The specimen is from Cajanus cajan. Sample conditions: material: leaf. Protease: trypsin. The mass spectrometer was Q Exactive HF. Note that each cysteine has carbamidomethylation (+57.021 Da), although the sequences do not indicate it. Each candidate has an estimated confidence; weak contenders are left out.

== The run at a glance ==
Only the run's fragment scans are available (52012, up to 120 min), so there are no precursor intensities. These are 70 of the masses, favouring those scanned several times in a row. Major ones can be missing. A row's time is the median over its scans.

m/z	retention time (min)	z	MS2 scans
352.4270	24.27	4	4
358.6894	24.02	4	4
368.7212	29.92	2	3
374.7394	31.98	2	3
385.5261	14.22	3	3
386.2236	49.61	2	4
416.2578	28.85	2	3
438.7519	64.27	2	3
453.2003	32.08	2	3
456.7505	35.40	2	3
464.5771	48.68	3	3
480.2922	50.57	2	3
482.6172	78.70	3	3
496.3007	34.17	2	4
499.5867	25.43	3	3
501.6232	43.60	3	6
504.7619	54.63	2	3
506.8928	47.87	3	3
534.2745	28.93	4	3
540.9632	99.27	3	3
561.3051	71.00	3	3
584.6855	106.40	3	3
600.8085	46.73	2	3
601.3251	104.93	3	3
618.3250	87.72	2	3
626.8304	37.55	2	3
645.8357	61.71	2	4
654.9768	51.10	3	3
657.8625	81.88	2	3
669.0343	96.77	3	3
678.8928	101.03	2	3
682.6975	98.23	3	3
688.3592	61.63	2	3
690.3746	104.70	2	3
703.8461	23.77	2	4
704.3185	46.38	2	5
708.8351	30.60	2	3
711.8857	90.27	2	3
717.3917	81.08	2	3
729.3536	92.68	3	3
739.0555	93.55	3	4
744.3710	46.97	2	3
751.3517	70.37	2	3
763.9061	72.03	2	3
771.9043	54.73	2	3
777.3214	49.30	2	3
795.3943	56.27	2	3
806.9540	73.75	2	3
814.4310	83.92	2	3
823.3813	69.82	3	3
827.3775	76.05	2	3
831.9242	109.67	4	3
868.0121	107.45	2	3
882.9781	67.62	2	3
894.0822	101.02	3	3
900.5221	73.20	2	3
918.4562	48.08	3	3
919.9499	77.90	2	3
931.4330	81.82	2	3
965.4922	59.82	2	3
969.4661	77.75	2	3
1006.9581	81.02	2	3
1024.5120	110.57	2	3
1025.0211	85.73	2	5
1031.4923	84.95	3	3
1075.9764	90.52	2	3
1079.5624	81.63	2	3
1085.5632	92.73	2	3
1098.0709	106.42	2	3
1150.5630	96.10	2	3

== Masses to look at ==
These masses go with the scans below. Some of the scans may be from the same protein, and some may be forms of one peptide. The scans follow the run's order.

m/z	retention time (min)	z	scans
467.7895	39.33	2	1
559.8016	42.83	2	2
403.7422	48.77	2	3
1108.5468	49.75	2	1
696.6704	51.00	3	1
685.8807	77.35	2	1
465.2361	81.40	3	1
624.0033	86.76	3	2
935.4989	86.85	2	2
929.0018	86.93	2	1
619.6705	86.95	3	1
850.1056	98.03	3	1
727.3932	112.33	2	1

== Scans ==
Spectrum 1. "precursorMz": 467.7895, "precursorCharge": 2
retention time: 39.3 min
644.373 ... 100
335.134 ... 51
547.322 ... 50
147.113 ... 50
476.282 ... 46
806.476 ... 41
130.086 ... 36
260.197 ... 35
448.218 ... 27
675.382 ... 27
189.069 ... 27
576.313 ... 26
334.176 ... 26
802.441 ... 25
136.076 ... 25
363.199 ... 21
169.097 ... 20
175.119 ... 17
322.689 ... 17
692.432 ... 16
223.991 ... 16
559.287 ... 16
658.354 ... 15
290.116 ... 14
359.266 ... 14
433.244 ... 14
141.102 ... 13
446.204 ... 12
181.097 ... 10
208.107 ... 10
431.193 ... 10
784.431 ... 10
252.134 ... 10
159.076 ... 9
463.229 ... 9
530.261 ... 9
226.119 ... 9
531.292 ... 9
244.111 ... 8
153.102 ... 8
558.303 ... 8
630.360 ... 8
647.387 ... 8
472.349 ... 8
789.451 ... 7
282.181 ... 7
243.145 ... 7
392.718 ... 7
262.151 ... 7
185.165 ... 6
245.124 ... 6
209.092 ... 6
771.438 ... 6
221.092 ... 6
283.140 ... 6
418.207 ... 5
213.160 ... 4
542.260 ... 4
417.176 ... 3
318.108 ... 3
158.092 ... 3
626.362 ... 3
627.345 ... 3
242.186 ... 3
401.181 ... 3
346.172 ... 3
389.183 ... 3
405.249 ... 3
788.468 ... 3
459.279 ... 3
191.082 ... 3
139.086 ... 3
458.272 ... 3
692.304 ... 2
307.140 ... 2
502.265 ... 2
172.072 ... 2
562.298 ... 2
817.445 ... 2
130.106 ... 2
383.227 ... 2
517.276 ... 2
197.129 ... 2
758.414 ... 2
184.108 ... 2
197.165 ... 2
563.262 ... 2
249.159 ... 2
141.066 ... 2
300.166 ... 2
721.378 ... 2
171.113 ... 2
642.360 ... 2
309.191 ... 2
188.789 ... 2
Sequence: KNGYIVIK 0.99
From: Eukaryotic translation initiation factor 5A (KK1_001687, A0A151SL27)
Fragment ions: 130.09 y1-NH3; 136.08 imm. Y; 147.11 y1; 226.12 b2-NH3; 242.19 y2-H2O; 243.15 b2; 260.20 y2; 283.14 b3-NH3; 300.17 b3; 334.18 int GYI; 335.13 int NGY; 359.27 y3; 433.24 int GYIV; 446.20 b4-NH3; 448.22 int NGYI; 459.28 parent-NH3^2; 463.23 b4; 472.35 y4; 558.30 b5-H2O; 559.29 b5-NH3; 576.31 b5; 647.39 a6; 658.35 b6-NH3; 675.38 b6; 692.43 y6; 771.44 b7-NH3; 788.47 b7; 789.45 y7-NH3; 806.48 y7
Looks chimeric with: MGTPALTSR/2 at m/z 467.24, with 175.12 y1; 189.07 b2; 262.15 y2; 290.12 b3; 363.20 y3; 476.28 y4; 547.32 y5; 644.37 y6; 802.44 y8

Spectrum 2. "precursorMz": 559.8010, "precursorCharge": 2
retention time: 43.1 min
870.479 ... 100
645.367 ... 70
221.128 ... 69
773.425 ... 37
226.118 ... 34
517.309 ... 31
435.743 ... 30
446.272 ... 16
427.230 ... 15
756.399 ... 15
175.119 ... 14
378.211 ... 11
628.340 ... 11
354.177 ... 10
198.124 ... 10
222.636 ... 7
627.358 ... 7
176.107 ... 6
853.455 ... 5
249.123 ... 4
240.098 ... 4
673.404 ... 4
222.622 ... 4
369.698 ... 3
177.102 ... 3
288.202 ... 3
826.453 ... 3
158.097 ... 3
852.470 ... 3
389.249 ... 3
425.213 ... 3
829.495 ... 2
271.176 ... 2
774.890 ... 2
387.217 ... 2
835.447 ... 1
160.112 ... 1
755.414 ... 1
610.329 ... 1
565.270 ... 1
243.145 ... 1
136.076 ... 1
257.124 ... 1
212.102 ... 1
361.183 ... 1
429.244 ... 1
Sequence: TFPQQAGTIR 0.99
From: a variant or close relative of Eukaryotic translation initiation factor 5A (KK1_001687, A0A151SL27)
Fragment ions: 175.12 y1; 198.12 int PQ-CO; 221.13 a2; 226.12 int PQ; 249.12 b2; 257.12 int QQ; 271.18 y2-NH3; 288.20 y2; 354.18 int PQQ; 378.21 y7-H2O^2; 387.22 y7^2; 389.25 y3; 425.21 int PQQA; 427.23 y8-NH3^2; 429.24 y4-NH3; 435.74 y8^2; 446.27 y4; 517.31 y5; 627.36 y6-H2O; 628.34 y6-NH3; 645.37 y6; 755.41 y7-H2O; 756.40 y7-NH3; 773.43 y7; 852.47 y8-H2O; 853.46 y8-NH3; 870.48 y8

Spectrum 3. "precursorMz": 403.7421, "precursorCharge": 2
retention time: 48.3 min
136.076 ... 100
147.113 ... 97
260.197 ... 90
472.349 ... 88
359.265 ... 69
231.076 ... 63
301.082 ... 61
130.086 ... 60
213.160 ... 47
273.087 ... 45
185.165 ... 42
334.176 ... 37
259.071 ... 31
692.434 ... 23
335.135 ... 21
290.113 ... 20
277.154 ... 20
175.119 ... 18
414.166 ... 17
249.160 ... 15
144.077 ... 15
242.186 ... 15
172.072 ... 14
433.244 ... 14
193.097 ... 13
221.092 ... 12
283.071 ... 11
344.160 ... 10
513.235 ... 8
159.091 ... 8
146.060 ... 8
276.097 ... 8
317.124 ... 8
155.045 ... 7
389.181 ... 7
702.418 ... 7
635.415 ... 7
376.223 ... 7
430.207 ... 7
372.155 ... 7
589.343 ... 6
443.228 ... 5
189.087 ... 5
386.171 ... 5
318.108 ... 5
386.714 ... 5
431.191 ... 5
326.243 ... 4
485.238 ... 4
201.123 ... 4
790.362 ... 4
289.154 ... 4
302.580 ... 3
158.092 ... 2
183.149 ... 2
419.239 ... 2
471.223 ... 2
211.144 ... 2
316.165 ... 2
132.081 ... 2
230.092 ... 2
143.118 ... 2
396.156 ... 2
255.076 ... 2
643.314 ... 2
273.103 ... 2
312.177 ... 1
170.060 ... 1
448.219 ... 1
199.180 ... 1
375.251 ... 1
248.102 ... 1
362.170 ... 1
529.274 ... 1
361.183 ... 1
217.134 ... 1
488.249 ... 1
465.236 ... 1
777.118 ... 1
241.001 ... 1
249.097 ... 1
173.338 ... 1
Compared with scan 1, this peptide measures about 128.09 Da lighter. Recurring here: scan 1's y1, y2, y3, y4 and y6. Shifted by that mass: scan 1's b3 to 172.07 (b2 here), b4 to 335.14 (b3 here), b5 to 448.22 (b4 here).
Sequence: NGYIVIK 0.99
From: Eukaryotic translation initiation factor 5A (KK1_001687, A0A151SL27)
Fragment ions: 130.09 y1-NH3; 136.08 imm. Y; 144.08 a2; 147.11 y1; 155.05 b2-NH3; 172.07 b2; 185.17 int IV-CO; 193.10 int GY-CO; 213.16 int IV; 221.09 int GY; 242.19 y2-H2O; 249.16 int YI-CO; 260.20 y2; 277.15 int YI; 317.12 b3-H2O; 318.11 b3-NH3; 326.24 int IVI; 334.18 int GYI; 335.14 b3; 359.27 y3; 376.22 int YIV; 430.21 b4-H2O; 431.19 b4-NH3; 433.24 int GYIV; 448.22 b4; 472.35 y4; 529.27 b5-H2O; 635.42 y5; 692.43 y6

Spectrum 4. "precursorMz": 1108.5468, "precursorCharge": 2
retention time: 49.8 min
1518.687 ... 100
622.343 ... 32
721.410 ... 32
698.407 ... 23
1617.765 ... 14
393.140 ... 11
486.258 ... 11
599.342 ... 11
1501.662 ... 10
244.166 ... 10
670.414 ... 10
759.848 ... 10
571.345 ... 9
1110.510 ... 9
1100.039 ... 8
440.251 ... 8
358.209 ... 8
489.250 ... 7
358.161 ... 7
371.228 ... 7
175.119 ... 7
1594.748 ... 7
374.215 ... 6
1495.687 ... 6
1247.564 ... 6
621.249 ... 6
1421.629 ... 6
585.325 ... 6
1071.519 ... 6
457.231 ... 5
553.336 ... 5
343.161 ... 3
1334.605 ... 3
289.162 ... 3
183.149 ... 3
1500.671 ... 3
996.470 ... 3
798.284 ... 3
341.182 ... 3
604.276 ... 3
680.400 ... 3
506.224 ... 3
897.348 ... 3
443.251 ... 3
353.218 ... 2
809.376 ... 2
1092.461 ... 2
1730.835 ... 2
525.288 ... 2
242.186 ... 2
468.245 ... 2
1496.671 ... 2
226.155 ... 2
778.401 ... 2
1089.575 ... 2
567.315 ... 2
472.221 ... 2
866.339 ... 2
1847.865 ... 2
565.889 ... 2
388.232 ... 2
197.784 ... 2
Sequence: KLEDIVPSSHNCDVPHVNR 0.99
From: Eukaryotic translation initiation factor 5A (KK1_001687, A0A151SL27)
Fragment ions: 175.12 y1; 242.19 b2; 289.16 y2; 353.22 b3-H2O; 358.16 int LED; 371.23 b3; 388.23 y3; 457.23 int EDIV; 468.25 b4-H2O; 486.26 b4; 525.29 y4; 571.35 a5; 599.34 b5; 622.34 y5; 670.41 a6; 680.40 b6-H2O; 698.41 b6; 721.41 y6; 759.85 y13^2; 809.38 y14^2; 996.47 y8; 1100.04 parent-NH3^2; 1110.51 y9; 1247.56 y10; 1334.61 y11; 1421.63 y12; 1495.69 b13; 1500.67 y13-H2O; 1501.66 y13-NH3; 1518.69 y13; 1594.75 b14; 1617.77 y14; 1730.84 y15

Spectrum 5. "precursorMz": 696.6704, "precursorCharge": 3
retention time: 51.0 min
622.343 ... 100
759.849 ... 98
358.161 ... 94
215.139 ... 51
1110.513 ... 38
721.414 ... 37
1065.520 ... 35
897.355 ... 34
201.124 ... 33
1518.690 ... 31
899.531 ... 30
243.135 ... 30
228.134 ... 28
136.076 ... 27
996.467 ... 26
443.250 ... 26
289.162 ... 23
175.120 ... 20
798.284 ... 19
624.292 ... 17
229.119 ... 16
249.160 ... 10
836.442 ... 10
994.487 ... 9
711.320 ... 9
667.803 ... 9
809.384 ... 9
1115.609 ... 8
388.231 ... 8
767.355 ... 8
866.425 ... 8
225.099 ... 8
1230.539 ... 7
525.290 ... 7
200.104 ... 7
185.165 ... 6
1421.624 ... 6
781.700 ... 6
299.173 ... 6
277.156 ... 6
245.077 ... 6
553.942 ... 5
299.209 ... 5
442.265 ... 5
Relative to scan 4, the neutral mass is about 128.09 Da lighter. The peaks in common include scan 4's y5, y6, y8, y9, y12, y13, y13^2 and y14^2. Shifted by that mass: that scan's b3 to 243.14 (b2 here), b4 to 358.16 (b3 here).
Sequence: LEDIVPSSHNCDVPHVNR 0.99
From: Eukaryotic translation initiation factor 5A (KK1_001687, A0A151SL27)
Fragment ions: 175.12 y1; 201.12 int DI-CO; 215.14 a2; 225.10 int SH; 229.12 int DI; 243.14 b2; 245.08 int ED; 289.16 y2; 358.16 b3; 388.23 y3; 525.29 y4; 622.34 y5; 624.29 y10^2; 667.80 y11^2; 711.32 y12^2; 721.41 y6; 759.85 y13^2; 809.38 y14^2; 836.44 y7; 996.47 y8; 1110.51 y9; 1230.54 y10-NH3; 1421.62 y12; 1518.69 y13

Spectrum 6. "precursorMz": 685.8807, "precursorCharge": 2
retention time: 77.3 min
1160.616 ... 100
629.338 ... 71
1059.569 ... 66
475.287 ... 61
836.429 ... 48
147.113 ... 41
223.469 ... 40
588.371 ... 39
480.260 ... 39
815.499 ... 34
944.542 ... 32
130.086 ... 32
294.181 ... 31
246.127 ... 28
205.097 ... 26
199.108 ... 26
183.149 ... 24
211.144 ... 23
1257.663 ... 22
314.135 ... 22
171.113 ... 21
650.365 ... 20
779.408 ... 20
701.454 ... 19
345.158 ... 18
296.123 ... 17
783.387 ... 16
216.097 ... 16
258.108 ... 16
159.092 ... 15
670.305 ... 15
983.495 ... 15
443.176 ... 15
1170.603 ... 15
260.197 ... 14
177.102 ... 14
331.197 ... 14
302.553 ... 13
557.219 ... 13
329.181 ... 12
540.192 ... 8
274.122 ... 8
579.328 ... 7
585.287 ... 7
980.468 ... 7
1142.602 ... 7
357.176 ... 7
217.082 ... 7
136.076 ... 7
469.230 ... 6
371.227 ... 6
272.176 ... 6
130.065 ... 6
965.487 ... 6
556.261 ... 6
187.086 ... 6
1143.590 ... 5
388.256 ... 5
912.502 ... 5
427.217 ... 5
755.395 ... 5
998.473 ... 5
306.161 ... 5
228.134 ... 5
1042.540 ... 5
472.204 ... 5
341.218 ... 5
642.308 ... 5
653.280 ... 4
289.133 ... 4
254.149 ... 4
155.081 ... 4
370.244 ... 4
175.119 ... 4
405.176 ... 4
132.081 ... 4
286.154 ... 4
Sequence: LPTDENLLSQIK 0.99
From: a variant or close relative of Eukaryotic translation initiation factor 5A (KK1_001687, A0A151SL27)
Fragment ions: 130.09 y1-NH3; 147.11 y1; 171.11 int PT-CO; 183.15 a2; 199.11 int PT; 211.14 b2; 216.10 int SQ; 217.08 int TD; 228.13 int NL; 260.20 y2; 294.18 b3-H2O; 296.12 int PTD-H2O; 314.14 int PTD; 329.18 int LSQ; 341.22 int NLL; 357.18 int ENL; 370.24 y3-H2O; 371.23 y3-NH3; 388.26 y3; 427.22 b4; 443.18 int PTDE; 472.20 int DENL; 475.29 y4; 556.26 b5; 557.22 int PTDEN; 588.37 y5; 629.34 y11^2; 642.31 a6; 653.28 b6-NH3; 670.31 b6; 701.45 y6; 755.40 a7; 783.39 b7; 815.50 y7; 944.54 y8; 965.49 b9-H2O; 983.50 b9; 1042.54 y9-NH3; 1059.57 y9; 1142.60 y10-H2O; 1143.59 y10-NH3; 1160.62 y10; 1257.66 y11

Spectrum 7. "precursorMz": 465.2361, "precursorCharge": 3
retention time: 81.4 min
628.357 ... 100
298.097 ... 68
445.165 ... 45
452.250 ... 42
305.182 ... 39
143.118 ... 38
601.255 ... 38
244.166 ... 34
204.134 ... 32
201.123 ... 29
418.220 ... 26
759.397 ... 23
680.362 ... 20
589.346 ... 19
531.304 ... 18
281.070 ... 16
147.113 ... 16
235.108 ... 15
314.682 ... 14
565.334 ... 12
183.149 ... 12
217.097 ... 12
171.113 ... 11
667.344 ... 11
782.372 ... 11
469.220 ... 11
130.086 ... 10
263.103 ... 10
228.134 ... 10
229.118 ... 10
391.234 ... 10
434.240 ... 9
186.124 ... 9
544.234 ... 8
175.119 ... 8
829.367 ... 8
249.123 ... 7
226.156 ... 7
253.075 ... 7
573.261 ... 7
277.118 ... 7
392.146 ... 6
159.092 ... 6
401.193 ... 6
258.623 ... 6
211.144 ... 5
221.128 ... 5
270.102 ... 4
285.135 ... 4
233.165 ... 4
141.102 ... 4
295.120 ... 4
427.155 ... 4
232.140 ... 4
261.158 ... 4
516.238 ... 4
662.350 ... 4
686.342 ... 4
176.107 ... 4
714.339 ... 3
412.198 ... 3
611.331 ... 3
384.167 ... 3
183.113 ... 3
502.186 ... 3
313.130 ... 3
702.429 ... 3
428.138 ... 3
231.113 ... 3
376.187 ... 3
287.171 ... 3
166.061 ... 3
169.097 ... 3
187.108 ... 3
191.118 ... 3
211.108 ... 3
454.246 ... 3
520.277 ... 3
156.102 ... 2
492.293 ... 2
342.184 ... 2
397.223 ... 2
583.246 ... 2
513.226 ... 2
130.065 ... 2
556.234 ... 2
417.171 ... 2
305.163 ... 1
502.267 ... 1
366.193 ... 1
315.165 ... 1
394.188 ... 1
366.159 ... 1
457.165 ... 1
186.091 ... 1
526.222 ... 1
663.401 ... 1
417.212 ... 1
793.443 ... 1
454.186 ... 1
Sequence: CHFVGIDIFTGK 0.99
From: a variant or close relative of Eukaryotic translation initiation factor 5A (KK1_001687, A0A151SL27)
Fragment ions: 130.09 y1-NH3; 147.11 y1; 186.12 y2-H2O; 187.11 y2-NH3; 204.13 y2; 270.10 a2; 287.17 y3-H2O; 298.10 b2; 305.18 y3; 376.19 int DIF; 397.22 y7^2; 417.17 a3; 427.16 b3-H2O; 434.24 y4-H2O; 445.17 b3; 452.25 y4; 516.24 a4; 526.22 b4-H2O; 544.23 b4; 565.33 y5; 573.26 a5; 583.25 b5-H2O; 601.26 b5; 662.35 y6-H2O; 680.36 y6; 686.34 a6; 714.34 b6; 793.44 y7; 829.37 b7
Looks chimeric with: GIMPLWGR/2 at m/z 465.26, with 171.11 b2; 175.12 y1; 232.14 y2; 418.22 y3; 531.30 y4; 628.36 y5; 759.40 y6

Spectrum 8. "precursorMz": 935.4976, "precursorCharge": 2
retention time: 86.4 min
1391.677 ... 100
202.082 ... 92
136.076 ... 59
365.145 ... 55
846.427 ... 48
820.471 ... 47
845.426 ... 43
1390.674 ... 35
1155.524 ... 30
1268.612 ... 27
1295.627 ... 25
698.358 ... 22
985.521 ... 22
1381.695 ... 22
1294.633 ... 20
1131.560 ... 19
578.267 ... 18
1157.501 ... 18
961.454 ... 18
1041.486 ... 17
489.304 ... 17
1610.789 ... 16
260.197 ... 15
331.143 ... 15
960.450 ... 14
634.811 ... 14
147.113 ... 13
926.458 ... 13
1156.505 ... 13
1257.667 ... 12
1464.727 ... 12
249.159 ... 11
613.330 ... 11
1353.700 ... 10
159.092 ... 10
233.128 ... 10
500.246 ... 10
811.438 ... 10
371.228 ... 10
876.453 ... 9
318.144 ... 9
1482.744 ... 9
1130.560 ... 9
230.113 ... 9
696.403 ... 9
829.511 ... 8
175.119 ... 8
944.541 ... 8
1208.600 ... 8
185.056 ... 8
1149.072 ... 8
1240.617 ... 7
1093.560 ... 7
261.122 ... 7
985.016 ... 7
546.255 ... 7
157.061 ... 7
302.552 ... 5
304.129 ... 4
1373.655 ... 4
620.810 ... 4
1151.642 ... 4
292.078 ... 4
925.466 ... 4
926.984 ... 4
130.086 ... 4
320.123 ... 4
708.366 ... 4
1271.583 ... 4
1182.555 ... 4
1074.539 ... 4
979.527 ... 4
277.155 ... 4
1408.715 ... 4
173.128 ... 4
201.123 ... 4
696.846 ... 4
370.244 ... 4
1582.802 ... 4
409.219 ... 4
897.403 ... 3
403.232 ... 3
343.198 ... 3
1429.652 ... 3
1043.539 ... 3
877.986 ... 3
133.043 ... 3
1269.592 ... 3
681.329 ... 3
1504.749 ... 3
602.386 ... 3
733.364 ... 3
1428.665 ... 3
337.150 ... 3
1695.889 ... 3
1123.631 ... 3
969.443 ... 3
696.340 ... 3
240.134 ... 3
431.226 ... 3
Compared with scan 6, the neutral mass is about 499.23 Da heavier. Shared peaks include that scan's y1, y2, y8 and y11. Moved by the same mass: scan 6's b4 to 926.46 (b8 here), b9 to 1482.74 (b13 here).
Sequence: DDLRLPTDENLLSQIK 0.99
From: a variant or close relative of Eukaryotic translation initiation factor 5A (KK1_001687, A0A151SL27)
Fragment ions: 130.09 y1-NH3; 147.11 y1; 260.20 y2; 370.24 y3-H2O; 371.23 y3-NH3; 500.25 b4; 613.33 b5; 698.36 b12^2; 733.36 b13-NH3^2; 811.44 b7; 820.47 y14^2; 877.99 y15^2; 926.46 b8; 926.98 parent-NH3^2; 944.54 y8; 1257.67 y11; 1464.73 b13-H2O; 1482.74 b13; 1582.80 a14; 1610.79 b14

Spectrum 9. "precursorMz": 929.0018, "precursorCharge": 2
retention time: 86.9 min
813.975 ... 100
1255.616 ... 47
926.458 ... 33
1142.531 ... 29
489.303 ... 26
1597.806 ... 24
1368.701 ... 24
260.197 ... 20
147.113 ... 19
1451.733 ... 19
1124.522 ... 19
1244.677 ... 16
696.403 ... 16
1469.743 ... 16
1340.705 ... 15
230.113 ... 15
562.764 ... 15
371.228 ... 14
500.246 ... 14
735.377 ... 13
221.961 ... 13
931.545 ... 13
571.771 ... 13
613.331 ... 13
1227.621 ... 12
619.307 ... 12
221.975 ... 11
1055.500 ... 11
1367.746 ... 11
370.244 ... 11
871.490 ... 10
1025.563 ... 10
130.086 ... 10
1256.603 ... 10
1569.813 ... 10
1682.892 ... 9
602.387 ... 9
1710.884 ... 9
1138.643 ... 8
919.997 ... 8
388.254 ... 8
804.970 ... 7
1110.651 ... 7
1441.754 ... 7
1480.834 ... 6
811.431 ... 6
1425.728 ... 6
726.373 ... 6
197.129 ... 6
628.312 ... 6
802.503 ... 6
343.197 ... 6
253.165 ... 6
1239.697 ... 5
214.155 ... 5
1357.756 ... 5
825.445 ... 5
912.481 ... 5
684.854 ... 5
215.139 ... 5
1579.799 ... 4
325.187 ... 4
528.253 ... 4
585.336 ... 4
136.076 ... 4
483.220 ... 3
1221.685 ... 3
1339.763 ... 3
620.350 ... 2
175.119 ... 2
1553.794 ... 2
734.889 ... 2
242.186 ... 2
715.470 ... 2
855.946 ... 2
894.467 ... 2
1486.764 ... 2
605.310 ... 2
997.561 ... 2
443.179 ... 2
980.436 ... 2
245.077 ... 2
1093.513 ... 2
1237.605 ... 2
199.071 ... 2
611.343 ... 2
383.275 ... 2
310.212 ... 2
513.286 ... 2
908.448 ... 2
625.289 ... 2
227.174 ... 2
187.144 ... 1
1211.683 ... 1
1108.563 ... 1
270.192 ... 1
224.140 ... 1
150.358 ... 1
Sequence: DDLRLPTDESLLTQIK 0.99
From: Eukaryotic translation initiation factor 5A (KK1_001687, A0A151SL27)
Fragment ions: 130.09 y1-NH3; 147.11 y1; 187.14 int LT-CO; 197.13 int LT-H2O; 215.14 int LT; 227.17 int LL; 230.11 int TQ; 242.19 y2-H2O; 245.08 int DE; 260.20 y2; 270.19 int LR; 325.19 int LTQ-H2O; 343.20 int LTQ; 370.24 y3-H2O; 371.23 y3-NH3; 383.28 int LRL; 388.25 y3; 443.18 int PTDE; 483.22 b4-NH3; 489.30 y4; 500.25 b4; 528.25 b9^2; 562.76 b10-H2O^2; 571.77 b10^2; 585.34 a5; 602.39 y5; 613.33 b5; 619.31 b11-H2O^2; 628.31 b11^2; 684.85 b12^2; 715.47 y6; 726.37 b13-H2O^2; 735.38 b13^2; 802.50 y7; 804.97 y14-H2O^2; 811.43 b7; 813.98 y14^2; 855.95 b15^2; 871.49 y15^2; 908.45 b8-H2O; 920.00 parent-H2O^2; 926.46 b8; 931.55 y8; 1055.50 b9; 1124.52 b10-H2O; 1142.53 b10; 1227.62 a11; 1237.61 b11-H2O; 1244.68 y11; 1255.62 b11; 1340.71 a12; 1357.76 y12; 1368.70 b12; 1441.75 a13; 1451.73 b13-H2O; 1469.74 b13; 1569.81 a14; 1579.80 b14-H2O; 1597.81 b14; 1682.89 a15; 1710.88 b15

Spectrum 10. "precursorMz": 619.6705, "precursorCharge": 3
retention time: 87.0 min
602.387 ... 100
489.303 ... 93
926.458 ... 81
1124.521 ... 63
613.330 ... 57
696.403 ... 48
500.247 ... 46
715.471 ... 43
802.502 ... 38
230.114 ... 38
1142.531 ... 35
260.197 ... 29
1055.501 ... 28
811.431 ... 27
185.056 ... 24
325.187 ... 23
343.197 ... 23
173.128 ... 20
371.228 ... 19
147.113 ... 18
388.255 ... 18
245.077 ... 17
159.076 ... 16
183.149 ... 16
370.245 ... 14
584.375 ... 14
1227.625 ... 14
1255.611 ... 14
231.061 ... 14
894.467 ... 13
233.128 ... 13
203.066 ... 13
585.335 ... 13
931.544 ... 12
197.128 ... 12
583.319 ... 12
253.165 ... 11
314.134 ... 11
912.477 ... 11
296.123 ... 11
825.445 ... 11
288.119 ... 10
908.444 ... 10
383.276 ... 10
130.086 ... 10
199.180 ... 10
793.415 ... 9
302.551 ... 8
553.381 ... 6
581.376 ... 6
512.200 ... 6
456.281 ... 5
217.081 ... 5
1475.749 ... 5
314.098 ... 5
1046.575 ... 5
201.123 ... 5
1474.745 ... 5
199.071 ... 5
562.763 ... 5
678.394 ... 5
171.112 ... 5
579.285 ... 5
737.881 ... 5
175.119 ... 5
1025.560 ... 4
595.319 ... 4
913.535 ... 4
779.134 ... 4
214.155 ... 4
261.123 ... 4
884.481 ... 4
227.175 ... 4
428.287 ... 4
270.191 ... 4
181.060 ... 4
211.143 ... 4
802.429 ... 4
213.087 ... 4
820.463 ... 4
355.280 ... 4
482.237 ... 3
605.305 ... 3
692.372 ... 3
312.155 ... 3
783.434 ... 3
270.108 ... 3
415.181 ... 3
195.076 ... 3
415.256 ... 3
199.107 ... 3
Same neutral mass as scan 9, at another charge and at about the same time. The peaks in common include scan 9's y1, y2, y3, y4, y5, y6, y7 and y8.
Sequence: DDLRLPTDESLLTQIK 0.99
From: Eukaryotic translation initiation factor 5A (KK1_001687, A0A151SL27)
Fragment ions: 130.09 y1-NH3; 147.11 y1; 171.11 int PT-CO; 173.13 int SL-CO; 183.15 int LP-CO; 199.07 int TD-H2O; 199.11 int PT; 199.18 int LL-CO; 201.12 int SL; 203.07 a2; 211.14 int LP; 217.08 int TD; 227.18 int LL; 230.11 int TQ; 231.06 b2; 245.08 int DE; 260.20 y2; 270.19 int LR; 296.12 int PTD-H2O; 314.13 int PTD; 325.19 int LTQ-H2O; 343.20 int LTQ; 370.25 y3-H2O; 371.23 y3-NH3; 383.28 int LRL; 388.26 y3; 415.26 int SLLT; 456.28 int LLTQ; 482.24 b4-H2O; 489.30 y4; 500.25 b4; 562.76 b10-H2O^2; 584.38 y5-H2O; 585.34 a5; 595.32 b5-H2O; 602.39 y5; 613.33 b5; 692.37 b6-H2O; 715.47 y6; 783.43 a7; 793.42 b7-H2O; 802.50 y7; 811.43 b7; 908.44 b8-H2O; 913.54 y8-H2O; 926.46 b8; 931.54 y8; 1046.58 y9; 1055.50 b9; 1124.52 b10-H2O; 1142.53 b10; 1227.63 a11; 1255.61 b11
Looks chimeric with: TGEIPIPYKPDVDLDKIQFER/4 at m/z 619.08, with 159.08 b2; 175.12 y1; 288.12 b3; 579.29 y4; 820.46 y6; 1474.75 y12

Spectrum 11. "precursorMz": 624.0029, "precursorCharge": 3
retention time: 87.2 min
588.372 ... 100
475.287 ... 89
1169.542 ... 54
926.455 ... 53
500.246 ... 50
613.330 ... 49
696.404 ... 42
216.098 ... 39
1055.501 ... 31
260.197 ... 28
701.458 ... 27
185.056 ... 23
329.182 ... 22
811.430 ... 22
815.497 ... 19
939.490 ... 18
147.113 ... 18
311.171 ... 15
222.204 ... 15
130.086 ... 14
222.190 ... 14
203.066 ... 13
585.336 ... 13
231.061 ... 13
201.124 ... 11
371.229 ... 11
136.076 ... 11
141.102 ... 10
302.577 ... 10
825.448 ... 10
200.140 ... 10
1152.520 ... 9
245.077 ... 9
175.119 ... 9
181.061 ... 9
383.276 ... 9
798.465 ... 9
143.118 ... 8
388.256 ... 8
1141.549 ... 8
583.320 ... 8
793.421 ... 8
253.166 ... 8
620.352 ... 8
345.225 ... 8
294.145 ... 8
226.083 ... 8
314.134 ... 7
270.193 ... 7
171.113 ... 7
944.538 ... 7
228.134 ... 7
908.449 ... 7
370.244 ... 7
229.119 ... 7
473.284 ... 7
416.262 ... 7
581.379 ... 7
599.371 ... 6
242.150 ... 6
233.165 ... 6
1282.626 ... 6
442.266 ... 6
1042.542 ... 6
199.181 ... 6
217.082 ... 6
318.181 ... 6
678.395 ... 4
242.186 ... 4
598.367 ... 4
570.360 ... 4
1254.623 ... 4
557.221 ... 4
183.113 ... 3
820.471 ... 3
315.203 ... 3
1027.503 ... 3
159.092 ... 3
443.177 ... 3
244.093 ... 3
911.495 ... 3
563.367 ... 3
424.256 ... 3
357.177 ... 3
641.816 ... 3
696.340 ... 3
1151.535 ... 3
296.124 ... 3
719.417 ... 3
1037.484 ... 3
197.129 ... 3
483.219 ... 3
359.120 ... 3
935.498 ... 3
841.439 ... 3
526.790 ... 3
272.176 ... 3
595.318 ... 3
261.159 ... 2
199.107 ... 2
Same neutral mass as scan 8, at another charge. Shared peaks include scan 8's b4, b5, b7, b8, y1, y2, y8 and y14^2.
Sequence: DDLRLPTDENLLSQIK 0.99
From: a variant or close relative of Eukaryotic translation initiation factor 5A (KK1_001687, A0A151SL27)
Fragment ions: 130.09 y1-NH3; 147.11 y1; 171.11 int PT-CO; 183.11 int LS-H2O; 199.11 int PT; 200.14 int NL-CO; 201.12 int LS; 203.07 a2; 216.10 int SQ; 217.08 int TD; 226.08 int EN-H2O; 228.13 int NL; 231.06 b2; 242.15 int QI; 242.19 y2-H2O; 244.09 int EN; 245.08 int DE; 260.20 y2; 270.19 int LR; 296.12 int PTD-H2O; 311.17 int LSQ-H2O; 314.13 int PTD; 329.18 int LSQ; 357.18 int ENL; 359.12 int DEN; 370.24 y3-H2O; 371.23 y3-NH3; 383.28 int LRL; 388.26 y3; 442.27 int LLSQ; 443.18 int PTDE; 475.29 y4; 483.22 b4-NH3; 500.25 b4; 557.22 int PTDEN; 570.36 y5-H2O; 585.34 a5; 588.37 y5; 595.32 b5-H2O; 613.33 b5; 641.82 b11^2; 701.46 y6; 793.42 b7-H2O; 798.47 y7-NH3; 811.43 b7; 815.50 y7; 820.47 y14^2; 908.45 b8-H2O; 926.46 b8; 944.54 y8; 1027.50 a9; 1037.48 b9-H2O; 1042.54 y9-NH3; 1055.50 b9; 1141.55 a10; 1151.54 b10-H2O; 1152.52 b10-NH3; 1169.54 b10; 1282.63 b11
Looks chimeric with: VEAAEVKPTPFQPYSEVFGLQR/4 at m/z 623.83, with 175.12 y1; 229.12 b2; 416.26 y3; 473.28 y4; 620.35 y5; 719.42 y6; 935.50 y8

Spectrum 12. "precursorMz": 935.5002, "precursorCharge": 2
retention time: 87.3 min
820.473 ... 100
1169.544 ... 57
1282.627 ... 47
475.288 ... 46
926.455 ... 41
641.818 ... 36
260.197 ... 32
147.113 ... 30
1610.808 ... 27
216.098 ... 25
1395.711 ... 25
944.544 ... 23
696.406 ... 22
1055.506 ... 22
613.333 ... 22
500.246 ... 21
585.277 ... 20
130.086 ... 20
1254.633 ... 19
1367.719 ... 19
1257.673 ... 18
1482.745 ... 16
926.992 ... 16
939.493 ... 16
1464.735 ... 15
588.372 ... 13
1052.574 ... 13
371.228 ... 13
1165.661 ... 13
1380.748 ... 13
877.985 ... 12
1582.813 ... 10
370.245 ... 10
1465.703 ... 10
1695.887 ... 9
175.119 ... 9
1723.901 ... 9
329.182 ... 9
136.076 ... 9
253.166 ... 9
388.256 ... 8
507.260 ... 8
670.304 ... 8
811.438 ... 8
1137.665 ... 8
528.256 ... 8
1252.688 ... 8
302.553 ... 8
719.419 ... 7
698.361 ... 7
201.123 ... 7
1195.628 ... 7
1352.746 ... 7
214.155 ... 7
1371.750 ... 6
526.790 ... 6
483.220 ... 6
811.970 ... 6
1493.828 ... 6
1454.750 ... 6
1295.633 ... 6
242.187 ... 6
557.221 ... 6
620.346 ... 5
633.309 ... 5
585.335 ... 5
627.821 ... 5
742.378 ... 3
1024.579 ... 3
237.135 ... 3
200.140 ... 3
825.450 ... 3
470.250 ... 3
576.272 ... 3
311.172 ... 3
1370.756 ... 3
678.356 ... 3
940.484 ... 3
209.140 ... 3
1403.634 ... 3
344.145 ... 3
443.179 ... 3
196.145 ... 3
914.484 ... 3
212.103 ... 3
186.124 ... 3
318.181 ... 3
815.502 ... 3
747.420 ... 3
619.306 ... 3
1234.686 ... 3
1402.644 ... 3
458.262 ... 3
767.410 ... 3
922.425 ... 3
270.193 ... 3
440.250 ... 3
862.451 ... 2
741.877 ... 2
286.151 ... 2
The same neutral mass as scan 11, at another charge and at about the same time. Recurring here: scan 11's y1, y2, y3, y4, y5, y7, y8 and y14^2.
Sequence: DDLRLPTDENLLSQIK 0.99
From: a variant or close relative of Eukaryotic translation initiation factor 5A (KK1_001687, A0A151SL27)
Fragment ions: 130.09 y1-NH3; 147.11 y1; 201.12 int LS; 216.10 int SQ; 242.19 y2-H2O; 260.20 y2; 270.19 int LR; 311.17 int LSQ-H2O; 329.18 int LSQ; 344.15 b3; 370.25 y3-H2O; 371.23 y3-NH3; 388.26 y3; 443.18 int PTDE; 458.26 y4-NH3; 475.29 y4; 483.22 b4-NH3; 500.25 b4; 528.26 b9^2; 557.22 int PTDEN; 576.27 b10-H2O^2; 585.28 b10^2; 585.34 a5; 588.37 y5; 613.33 b5; 633.31 b11-NH3^2; 641.82 b11^2; 670.30 int PTDENL; 698.36 b12^2; 741.88 b13^2; 742.38 b13^2 iso1; 811.44 b7; 815.50 y7; 820.47 y14^2; 862.45 b15^2; 877.99 y15^2; 926.46 b8; 926.99 parent-NH3^2; 944.54 y8; 1055.51 b9; 1169.54 b10; 1254.63 a11; 1257.67 y11; 1282.63 b11; 1352.75 y12-H2O; 1367.72 a12; 1370.76 y12; 1395.71 b12; 1454.75 a13; 1464.74 b13-H2O; 1482.75 b13; 1582.81 a14; 1610.81 b14; 1695.89 a15; 1723.90 b15

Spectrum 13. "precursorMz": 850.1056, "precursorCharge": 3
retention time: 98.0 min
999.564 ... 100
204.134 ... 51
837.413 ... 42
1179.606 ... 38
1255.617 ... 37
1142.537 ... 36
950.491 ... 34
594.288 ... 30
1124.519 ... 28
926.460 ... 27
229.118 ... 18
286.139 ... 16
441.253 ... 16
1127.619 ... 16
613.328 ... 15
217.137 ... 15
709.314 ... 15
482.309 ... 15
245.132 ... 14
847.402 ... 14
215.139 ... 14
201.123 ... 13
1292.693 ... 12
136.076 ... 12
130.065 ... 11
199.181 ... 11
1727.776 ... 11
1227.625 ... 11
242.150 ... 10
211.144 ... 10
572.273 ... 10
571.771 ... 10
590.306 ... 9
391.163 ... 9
Sequence: DDLRLPTDESLLTQIKDGFADGK as its M+1 isotope 0.90
From: Eukaryotic translation initiation factor 5A (KK1_001687, A0A151SL27)
Fragment ions: 201.12 int SL; 204.13 y2; 211.14 int LP; 215.14 int LT; 229.12 int DL; 242.15 int QI; 391.16 int DGFA; 571.77 b10^2; 572.27 b10^2 iso1; 590.31 y11^2; 594.29 y6; 613.33 b5; 709.31 y7; 837.41 y8; 926.46 b8; 950.49 y9; 1124.52 b10-H2O; 1142.54 b10; 1179.61 y11; 1227.63 a11; 1255.62 b11; 1292.69 y12

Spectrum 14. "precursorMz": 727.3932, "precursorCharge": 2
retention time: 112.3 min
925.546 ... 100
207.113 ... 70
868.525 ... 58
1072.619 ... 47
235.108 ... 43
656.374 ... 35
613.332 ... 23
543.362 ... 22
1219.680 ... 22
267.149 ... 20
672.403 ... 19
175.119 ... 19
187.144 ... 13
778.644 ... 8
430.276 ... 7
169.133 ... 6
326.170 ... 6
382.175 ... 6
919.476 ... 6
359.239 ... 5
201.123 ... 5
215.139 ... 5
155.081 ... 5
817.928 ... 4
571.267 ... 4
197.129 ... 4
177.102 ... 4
Sequence: SFFFGPVEIAALR 0.99
From: Taxadien-5-alpha-ol O-acetyltransferase (KK1_011044, A0A151TXM4)
Fragment ions: 155.08 int GP; 169.13 int PV-CO; 175.12 y1; 197.13 int PV; 207.11 a2; 235.11 b2; 326.17 int PVE; 359.24 y3; 382.18 b3; 430.28 y4; 543.36 y5; 672.40 y6; 868.53 y8; 925.55 y9; 1072.62 y10; 1219.68 y11

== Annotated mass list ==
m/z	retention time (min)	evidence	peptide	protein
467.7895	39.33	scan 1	KNGYIVIK	Eukaryotic translation initiation factor 5A (A0A151SL27)
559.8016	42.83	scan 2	TFPQQAGTIR	a variant or close relative of Eukaryotic translation initiation factor 5A (A0A151SL27)
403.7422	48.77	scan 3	NGYIVIK	Eukaryotic translation initiation factor 5A (A0A151SL27)
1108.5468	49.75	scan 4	KLEDIVPSSHNCDVPHVNR	Eukaryotic translation initiation factor 5A (A0A151SL27)
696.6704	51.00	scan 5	LEDIVPSSHNCDVPHVNR	Eukaryotic translation initiation factor 5A (A0A151SL27)
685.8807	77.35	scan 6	LPTDENLLSQIK	a variant or close relative of Eukaryotic translation initiation factor 5A (A0A151SL27)
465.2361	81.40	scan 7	CHFVGIDIFTGK	a variant or close relative of Eukaryotic translation initiation factor 5A (A0A151SL27)
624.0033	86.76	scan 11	DDLRLPTDENLLSQIK	a variant or close relative of Eukaryotic translation initiation factor 5A (A0A151SL27)
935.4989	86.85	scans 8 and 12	DDLRLPTDENLLSQIK	a variant or close relative of Eukaryotic translation initiation factor 5A (A0A151SL27)
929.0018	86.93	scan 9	DDLRLPTDESLLTQIK	Eukaryotic translation initiation factor 5A (A0A151SL27)
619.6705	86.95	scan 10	DDLRLPTDESLLTQIK	Eukaryotic translation initiation factor 5A (A0A151SL27)
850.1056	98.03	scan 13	DDLRLPTDESLLTQIKDGFADGK as its M+1 isotope	Eukaryotic translation initiation factor 5A (A0A151SL27)
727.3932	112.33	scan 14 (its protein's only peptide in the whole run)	SFFFGPVEIAALR	Taxadien-5-alpha-ol O-acetyltransferase (A0A151TXM4) (rests on one peptide)

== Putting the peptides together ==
- Scans 1, 2, 3, 4, 5, 6, 7, 8, 9, 10, 11, 12 and 13: 10 peptides of Eukaryotic translation initiation factor 5A (KK1_001687, A0A151SL27) or of its close relatives.